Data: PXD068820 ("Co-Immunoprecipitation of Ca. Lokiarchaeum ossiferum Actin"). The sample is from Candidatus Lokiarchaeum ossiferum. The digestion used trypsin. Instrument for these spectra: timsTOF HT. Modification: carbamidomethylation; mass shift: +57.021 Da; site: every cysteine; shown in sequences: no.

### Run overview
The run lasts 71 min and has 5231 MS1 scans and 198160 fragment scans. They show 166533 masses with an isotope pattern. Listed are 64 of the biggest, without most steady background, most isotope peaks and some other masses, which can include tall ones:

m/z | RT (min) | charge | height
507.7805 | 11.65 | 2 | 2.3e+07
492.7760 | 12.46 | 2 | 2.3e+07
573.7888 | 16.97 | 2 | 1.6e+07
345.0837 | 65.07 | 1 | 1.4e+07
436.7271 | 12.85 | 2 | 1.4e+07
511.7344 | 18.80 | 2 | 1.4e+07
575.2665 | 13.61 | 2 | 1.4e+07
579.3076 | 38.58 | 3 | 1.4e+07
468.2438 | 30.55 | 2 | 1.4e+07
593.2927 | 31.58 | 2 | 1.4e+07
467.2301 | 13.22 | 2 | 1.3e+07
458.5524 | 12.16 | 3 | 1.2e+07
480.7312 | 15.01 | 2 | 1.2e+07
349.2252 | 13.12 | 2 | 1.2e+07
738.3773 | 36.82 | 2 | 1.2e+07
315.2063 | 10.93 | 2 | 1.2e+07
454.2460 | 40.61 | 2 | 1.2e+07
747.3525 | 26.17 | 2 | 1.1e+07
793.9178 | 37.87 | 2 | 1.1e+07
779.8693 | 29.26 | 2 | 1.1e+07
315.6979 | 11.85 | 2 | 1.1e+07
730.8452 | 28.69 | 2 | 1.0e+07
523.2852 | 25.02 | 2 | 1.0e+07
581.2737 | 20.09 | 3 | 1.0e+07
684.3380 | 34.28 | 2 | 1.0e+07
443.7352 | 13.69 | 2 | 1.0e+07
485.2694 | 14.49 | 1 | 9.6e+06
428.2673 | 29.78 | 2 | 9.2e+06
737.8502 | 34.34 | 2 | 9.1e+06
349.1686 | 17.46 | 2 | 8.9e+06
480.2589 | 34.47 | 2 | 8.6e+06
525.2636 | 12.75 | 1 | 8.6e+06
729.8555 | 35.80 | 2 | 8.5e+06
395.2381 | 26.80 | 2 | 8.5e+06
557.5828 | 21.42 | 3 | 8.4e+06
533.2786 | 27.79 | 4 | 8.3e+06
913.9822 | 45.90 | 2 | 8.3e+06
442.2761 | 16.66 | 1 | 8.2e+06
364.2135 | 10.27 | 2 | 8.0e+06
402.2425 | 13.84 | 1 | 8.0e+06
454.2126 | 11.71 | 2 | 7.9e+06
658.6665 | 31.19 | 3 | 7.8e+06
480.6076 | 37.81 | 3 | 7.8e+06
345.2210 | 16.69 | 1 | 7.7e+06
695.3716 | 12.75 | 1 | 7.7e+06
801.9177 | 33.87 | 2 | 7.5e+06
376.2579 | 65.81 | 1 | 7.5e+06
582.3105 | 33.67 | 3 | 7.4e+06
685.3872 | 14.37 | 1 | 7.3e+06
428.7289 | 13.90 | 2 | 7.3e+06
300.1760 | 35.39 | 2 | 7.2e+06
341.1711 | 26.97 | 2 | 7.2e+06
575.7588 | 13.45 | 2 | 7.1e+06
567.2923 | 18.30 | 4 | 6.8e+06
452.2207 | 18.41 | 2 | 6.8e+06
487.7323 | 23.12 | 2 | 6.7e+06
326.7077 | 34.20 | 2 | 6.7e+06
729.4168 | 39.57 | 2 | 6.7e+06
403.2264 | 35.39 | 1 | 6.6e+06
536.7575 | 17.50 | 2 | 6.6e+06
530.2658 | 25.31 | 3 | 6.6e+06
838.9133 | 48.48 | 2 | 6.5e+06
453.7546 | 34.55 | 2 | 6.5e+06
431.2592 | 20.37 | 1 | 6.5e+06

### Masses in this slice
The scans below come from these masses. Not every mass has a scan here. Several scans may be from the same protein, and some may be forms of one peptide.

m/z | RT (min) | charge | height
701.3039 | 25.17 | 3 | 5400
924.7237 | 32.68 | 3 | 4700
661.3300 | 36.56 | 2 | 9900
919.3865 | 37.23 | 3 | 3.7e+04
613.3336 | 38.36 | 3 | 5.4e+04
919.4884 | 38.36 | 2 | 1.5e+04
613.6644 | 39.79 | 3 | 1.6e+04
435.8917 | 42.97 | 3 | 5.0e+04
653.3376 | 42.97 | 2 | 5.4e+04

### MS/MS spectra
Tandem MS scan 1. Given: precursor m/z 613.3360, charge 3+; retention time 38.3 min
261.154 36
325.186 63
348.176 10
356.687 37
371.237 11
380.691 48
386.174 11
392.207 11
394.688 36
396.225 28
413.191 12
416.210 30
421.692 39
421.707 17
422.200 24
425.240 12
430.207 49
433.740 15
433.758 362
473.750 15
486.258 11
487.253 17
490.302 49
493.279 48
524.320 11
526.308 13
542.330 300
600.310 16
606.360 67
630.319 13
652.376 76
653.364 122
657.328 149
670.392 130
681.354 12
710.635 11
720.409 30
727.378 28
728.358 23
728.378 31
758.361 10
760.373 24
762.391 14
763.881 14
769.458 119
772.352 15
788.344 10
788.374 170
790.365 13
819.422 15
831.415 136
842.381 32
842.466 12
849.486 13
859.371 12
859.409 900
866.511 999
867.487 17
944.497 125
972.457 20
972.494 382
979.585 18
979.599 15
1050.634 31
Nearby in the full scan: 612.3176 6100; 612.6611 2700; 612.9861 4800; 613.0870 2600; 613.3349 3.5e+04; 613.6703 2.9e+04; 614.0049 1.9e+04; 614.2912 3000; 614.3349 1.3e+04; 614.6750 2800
Possible identities:
1. TIRDNGMAIPVQPAINK: 99%
Marked peaks:
mz,ion
261.154,y2
325.186,int. PVQ
371.237,b3
386.174,b7-NH3^2
394.688,b7^2
396.225,int. VQPA
421.692,b8-NH3^2
425.240,y8-NH3^2
430.207,b8^2
433.758,y8^2
486.258,b4
490.302,y9^2
493.279,int. PVQPA
542.330,y5
600.310,b5
606.360,int. PVQPAI
653.364,y6-NH3
657.328,b6
670.392,y6
760.373,a7
769.458,y7
788.374,b7
831.415,a8
842.381,b8-NH3
849.486,y8-NH3
859.409,b8
866.511,y8
944.497,a9
972.494,b9
979.599,y9
1050.634,y10

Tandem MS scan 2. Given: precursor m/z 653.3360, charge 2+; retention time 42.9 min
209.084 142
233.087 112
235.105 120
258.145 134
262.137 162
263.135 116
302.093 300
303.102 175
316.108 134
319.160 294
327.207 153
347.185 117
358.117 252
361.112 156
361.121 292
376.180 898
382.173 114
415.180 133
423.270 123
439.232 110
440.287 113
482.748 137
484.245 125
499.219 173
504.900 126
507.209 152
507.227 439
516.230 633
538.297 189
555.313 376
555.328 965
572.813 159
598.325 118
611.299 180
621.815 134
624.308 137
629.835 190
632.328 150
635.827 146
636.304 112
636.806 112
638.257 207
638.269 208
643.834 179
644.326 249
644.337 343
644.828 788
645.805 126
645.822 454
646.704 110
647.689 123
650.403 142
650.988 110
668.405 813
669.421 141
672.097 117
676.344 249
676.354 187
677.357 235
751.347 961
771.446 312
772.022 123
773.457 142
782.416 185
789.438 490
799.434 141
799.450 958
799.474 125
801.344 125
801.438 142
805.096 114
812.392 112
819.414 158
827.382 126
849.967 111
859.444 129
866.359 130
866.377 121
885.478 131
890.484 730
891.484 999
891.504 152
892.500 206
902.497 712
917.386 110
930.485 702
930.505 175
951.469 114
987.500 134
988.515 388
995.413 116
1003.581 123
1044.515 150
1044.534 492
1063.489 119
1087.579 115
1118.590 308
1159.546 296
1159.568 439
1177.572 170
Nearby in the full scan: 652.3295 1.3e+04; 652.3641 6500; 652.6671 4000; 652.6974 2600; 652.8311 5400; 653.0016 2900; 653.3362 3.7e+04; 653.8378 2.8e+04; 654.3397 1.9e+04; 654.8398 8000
Possible identities:
1. RAVLDLMMGGDK: 99%
Marked peaks:
mz,ion
262.137,y2
319.160,y3
376.180,y4
423.270,b4-NH3
507.227,y5
538.297,b5-NH3
555.328,b5
638.269,y6
644.326,precursor-H2O^2
644.828,precursor-NH3^2
650.403,b6-H2O
668.405,b6
751.347,y7
782.416,b7-NH3
799.450,b7
866.377,y8
902.497,a8
930.485,b8
987.500,b9
1044.534,b10
1159.568,b11

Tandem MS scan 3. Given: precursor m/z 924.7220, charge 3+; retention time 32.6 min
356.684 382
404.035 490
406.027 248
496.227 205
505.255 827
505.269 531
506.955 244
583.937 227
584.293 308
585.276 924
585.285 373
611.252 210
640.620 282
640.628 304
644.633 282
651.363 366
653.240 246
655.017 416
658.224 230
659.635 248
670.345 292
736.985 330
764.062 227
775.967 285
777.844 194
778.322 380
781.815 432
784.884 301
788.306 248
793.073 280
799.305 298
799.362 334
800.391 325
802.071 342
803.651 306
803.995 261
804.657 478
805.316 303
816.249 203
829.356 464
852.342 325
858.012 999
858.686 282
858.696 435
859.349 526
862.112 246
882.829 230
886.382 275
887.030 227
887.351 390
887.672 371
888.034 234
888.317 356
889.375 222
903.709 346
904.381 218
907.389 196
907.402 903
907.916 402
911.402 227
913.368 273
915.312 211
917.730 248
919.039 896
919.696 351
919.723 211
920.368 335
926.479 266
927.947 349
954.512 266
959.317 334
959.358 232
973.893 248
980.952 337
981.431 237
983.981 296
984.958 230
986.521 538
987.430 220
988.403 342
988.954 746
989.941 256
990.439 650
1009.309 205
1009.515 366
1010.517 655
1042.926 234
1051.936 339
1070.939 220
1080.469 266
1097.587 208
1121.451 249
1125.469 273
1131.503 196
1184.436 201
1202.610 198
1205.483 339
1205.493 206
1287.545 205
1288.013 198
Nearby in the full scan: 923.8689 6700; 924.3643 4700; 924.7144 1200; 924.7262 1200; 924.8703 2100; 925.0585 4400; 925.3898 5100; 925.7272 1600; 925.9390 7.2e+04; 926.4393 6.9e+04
Possible identities:
1. LSYCM(ox)QCGVCNDVCPISQQHGSR: 90%
Marked peaks:
mz,ion
356.684,y6^2
505.269,y9^2
584.293,y5
585.276,y10^2
653.240,b5-H2O
799.305,b6
829.356,y14^2
858.012,y21^3
887.030,y22^3
907.402,y16^2
919.039,precursor-NH3^3
959.358,b7
987.430,y17^2
1009.515,y9
1042.926,y18-NH3^2

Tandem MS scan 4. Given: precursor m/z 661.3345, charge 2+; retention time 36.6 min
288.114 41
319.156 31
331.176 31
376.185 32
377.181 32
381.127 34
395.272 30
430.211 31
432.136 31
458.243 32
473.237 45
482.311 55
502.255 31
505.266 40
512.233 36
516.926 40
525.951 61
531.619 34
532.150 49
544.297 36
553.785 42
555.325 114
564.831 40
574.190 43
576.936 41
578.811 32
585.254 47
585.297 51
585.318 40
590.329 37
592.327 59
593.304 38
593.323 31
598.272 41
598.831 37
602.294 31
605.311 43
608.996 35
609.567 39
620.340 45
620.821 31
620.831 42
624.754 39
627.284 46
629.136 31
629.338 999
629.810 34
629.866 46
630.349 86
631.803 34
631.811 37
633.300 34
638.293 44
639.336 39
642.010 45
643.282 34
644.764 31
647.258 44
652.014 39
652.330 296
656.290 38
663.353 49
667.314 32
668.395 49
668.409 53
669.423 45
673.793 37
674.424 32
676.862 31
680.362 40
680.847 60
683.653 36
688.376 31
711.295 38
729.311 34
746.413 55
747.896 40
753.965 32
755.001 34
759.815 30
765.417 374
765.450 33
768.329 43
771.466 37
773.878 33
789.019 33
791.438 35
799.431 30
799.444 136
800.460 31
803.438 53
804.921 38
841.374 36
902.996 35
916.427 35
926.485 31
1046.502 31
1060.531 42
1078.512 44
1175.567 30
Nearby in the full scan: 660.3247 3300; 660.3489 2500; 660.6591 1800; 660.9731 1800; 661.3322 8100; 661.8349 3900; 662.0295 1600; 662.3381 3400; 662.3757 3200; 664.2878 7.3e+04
Relative to scan 2, the neutral mass is about 16.00 Da heavier. The peaks in common include scan 2's b5, b6, b7, y3 and y4. Moved by the same mass: that scan's b10 to 1060.531, b11 to 1175.567.
Possible identities:
1. RAVLDLMM(ox)GGDK: 90%
Marked peaks:
mz,ion
319.156,y3
376.185,y4
502.255,b9^2
555.325,b5
629.338,precursor-CH4SO^2
652.330,precursor-H2O^2
668.409,b6
799.444,b7
1060.531,b10
1175.567,b11

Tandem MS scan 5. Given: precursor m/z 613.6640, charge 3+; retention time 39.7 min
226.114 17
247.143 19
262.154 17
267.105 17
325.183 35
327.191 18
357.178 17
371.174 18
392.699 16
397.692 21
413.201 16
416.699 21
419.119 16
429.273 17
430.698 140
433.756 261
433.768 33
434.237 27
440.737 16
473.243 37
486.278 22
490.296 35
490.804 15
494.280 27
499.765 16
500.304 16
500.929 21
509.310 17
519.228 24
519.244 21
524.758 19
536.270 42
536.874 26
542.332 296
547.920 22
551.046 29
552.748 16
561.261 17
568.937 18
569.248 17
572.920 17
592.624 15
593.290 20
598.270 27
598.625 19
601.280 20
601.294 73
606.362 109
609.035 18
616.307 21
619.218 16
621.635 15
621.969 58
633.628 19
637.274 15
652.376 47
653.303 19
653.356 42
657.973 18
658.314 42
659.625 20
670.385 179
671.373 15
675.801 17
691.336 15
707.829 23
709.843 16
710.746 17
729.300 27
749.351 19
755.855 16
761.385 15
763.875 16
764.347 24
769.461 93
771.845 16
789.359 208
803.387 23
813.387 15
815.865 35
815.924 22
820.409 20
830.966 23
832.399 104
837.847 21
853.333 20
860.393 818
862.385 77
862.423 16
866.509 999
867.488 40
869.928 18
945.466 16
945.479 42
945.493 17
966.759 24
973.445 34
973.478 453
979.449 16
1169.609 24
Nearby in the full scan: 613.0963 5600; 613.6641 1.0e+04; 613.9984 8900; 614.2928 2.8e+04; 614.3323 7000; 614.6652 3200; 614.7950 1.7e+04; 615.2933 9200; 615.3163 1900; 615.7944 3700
Compared with scan 1, this peptide measures about 0.98 Da heavier. The peaks in common include scan 1's y5, y6, y7, y8, y8^2 and y9^2. Moved by the same mass, divided by the ion's charge: scan 1's b5 to 601.294, b6 to 658.314, b7 to 789.359, b8 to 860.393, b8^2 to 430.698.
Possible identities:
1. TIRDN(deam)GMAIPVQPAINK: 95%
Marked peaks:
mz,ion
327.191,y6-NH3^2
430.698,b8^2
433.756,y8^2
490.296,y9^2
542.332,y5
601.294,b5
606.362,int. PVQPAI
653.356,y6-NH3
658.314,b6
670.385,y6
769.461,y7
789.359,b7
832.399,a8
860.393,b8
866.509,y8
945.479,a9
973.478,b9
1169.609,b11

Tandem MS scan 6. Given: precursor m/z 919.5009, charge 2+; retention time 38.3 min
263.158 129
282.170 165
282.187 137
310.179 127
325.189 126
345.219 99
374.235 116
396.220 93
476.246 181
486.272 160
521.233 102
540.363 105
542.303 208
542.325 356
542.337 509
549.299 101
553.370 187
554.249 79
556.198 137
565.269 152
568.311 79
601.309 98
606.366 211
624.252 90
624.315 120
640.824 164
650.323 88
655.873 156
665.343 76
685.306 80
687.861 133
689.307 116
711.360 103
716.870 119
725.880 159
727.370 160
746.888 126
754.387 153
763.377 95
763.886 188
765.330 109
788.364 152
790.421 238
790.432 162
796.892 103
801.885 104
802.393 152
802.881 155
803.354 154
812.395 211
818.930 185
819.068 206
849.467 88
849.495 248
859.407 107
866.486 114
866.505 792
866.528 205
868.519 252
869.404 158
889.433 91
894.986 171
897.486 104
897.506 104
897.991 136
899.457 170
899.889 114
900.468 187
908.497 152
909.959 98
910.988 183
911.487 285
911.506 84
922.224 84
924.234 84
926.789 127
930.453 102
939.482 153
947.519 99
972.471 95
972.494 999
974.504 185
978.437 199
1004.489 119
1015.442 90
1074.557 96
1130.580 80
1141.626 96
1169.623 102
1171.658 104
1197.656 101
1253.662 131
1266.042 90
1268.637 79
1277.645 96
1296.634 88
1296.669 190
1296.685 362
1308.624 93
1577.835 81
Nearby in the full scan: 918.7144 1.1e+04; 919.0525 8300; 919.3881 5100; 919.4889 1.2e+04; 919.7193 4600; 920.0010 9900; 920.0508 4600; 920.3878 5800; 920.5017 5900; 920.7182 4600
The same neutral mass as scan 1, in a different charge state and at about the same time. The peaks in common include that scan's b7, b8, b9, y5 and y8.
Possible identities:
1. TIRDNGMAIPVQPAINK: 90%
Marked peaks:
mz,ion
374.235,y3
396.220,int. VQPA
486.272,b4
542.325,y5
725.880,y14-NH3^2
788.364,b7
849.495,y8-NH3
859.407,b8
866.505,y8
910.988,precursor-NH3^2
911.487,precursor-NH3^2 isotope
972.494,b9
1296.669,b12
1577.835,b15

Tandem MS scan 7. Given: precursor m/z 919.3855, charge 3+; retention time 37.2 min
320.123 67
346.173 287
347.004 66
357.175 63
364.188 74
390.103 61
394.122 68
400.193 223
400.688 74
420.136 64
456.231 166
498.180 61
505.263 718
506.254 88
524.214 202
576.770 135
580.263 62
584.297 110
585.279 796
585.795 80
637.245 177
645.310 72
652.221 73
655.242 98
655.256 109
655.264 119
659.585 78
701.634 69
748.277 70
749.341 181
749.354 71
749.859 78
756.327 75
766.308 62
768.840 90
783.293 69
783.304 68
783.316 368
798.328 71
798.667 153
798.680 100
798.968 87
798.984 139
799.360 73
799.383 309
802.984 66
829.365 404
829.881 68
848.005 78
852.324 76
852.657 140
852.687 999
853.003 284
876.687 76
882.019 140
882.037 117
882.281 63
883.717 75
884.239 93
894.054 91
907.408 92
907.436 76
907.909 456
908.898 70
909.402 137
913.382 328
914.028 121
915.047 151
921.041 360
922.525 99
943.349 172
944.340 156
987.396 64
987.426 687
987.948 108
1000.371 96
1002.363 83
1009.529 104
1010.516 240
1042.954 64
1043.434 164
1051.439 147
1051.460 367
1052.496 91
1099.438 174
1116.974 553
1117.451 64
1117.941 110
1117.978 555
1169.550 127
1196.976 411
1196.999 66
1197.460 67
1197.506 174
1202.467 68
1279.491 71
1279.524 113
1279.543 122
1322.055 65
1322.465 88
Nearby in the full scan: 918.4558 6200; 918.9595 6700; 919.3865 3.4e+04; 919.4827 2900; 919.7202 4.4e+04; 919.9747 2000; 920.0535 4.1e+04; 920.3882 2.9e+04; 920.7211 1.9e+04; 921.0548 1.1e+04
Relative to scan 3, this peptide measures about 16.01 Da lighter. Recurring here: that scan's y5, y9, y9^2, y10^2, y14^2, y16^2 and y17^2. Moved by the same mass, divided by the ion's charge: scan 3's b7 to 943.349, y21^3 to 852.687.
Possible identities:
1. LSYCMQCGVCNDVCPISQQHGSR: 99%
Marked peaks:
mz,ion
346.173,b3-H2O
364.188,b3
400.193,y7^2
420.136,int. CMQ
456.231,y4
505.263,y9^2
524.214,b4
576.770,y10-NH3^2
584.297,y5
585.279,y10^2
637.245,b5-H2O
655.256,b5
749.341,y13^2
783.316,b6
798.328,y20^3
798.667,y20^3 isotope
799.383,y7
829.365,y14^2
852.687,y21^3
907.408,y16^2
913.382,precursor-H2O^3
943.349,b7
987.426,y17^2
1000.371,b8
1009.529,y9
1051.460,y18^2
1099.438,b9
1116.974,y19^2
1169.550,y10

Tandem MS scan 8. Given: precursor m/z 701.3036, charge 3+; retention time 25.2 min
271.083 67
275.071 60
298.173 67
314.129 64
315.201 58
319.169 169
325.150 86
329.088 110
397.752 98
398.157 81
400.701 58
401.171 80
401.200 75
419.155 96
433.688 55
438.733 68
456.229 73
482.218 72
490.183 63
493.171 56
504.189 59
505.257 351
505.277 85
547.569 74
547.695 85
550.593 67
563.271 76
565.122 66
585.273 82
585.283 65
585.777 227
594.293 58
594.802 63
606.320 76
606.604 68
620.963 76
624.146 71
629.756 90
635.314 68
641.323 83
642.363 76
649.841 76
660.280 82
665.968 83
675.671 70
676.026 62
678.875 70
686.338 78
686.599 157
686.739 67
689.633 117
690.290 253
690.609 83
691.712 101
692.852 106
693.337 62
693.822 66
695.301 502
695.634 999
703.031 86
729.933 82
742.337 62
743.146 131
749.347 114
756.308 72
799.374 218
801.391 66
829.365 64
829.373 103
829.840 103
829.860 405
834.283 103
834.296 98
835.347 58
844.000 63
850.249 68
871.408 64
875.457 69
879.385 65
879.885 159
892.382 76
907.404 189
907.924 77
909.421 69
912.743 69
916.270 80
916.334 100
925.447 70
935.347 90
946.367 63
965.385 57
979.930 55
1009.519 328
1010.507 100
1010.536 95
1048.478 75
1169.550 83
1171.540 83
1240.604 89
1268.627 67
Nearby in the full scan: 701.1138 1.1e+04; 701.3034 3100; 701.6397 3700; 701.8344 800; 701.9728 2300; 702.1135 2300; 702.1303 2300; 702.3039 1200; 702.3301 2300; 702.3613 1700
Compared with scan 7, this peptide measures about 654.25 Da lighter. Recurring here: scan 7's y7, y9, y9^2, y10, y10^2, y13^2, y14^2 and y16^2.
Possible identities:
1. QCGVCNDVCPISQQHGSR: 99%
Marked peaks:
mz,ion
271.083,b2-H2O
298.173,int. PIS
319.169,y3
329.088,b3-NH3
456.229,y4
505.257,y9^2
585.273,y10^2
695.301,precursor-H2O^3
695.634,precursor-NH3^3
749.347,y13^2
799.374,y7
829.365,y14^2
834.283,b7
892.382,b15^2
907.404,y16^2
916.334,b8-NH3
1009.519,y9
1169.550,y10
1268.627,y11

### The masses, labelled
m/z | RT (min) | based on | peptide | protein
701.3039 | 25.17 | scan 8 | QCGVCNDVCPISQQHGSR | H(2):CoB-CoM heterodisulfide,ferredoxin reductase subunit C (A0ABY6HPB4)
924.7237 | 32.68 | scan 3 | LSYCM(ox)QCGVCNDVCPISQQHGSR | H(2):CoB-CoM heterodisulfide,ferredoxin reductase subunit C (A0ABY6HPB4)
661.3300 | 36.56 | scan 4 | RAVLDLMM(ox)GGDK | H(2):CoB-CoM heterodisulfide,ferredoxin reductase subunit C (A0ABY6HPB4)
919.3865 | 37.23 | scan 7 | LSYCMQCGVCNDVCPISQQHGSR | H(2):CoB-CoM heterodisulfide,ferredoxin reductase subunit C (A0ABY6HPB4)
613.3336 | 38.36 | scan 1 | TIRDNGMAIPVQPAINK | H(2):CoB-CoM heterodisulfide,ferredoxin reductase subunit C (A0ABY6HPB4)
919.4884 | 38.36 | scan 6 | TIRDNGMAIPVQPAINK | H(2):CoB-CoM heterodisulfide,ferredoxin reductase subunit C (A0ABY6HPB4)
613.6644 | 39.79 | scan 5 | TIRDN(deam)GMAIPVQPAINK | H(2):CoB-CoM heterodisulfide,ferredoxin reductase subunit C (A0ABY6HPB4)
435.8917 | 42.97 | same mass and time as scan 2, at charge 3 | RAVLDLMMGGDK | H(2):CoB-CoM heterodisulfide,ferredoxin reductase subunit C (A0ABY6HPB4)
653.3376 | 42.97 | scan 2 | RAVLDLMMGGDK | H(2):CoB-CoM heterodisulfide,ferredoxin reductase subunit C (A0ABY6HPB4)

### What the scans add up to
- Scans 1, 2, 3, 4, 5, 6, 7 and 8: 4 peptides of H(2):CoB-CoM heterodisulfide,ferredoxin reductase subunit C (NEF87_001641, A0ABY6HPB4). These scans cover residues 10-44 and 119-135 of its 174 residues.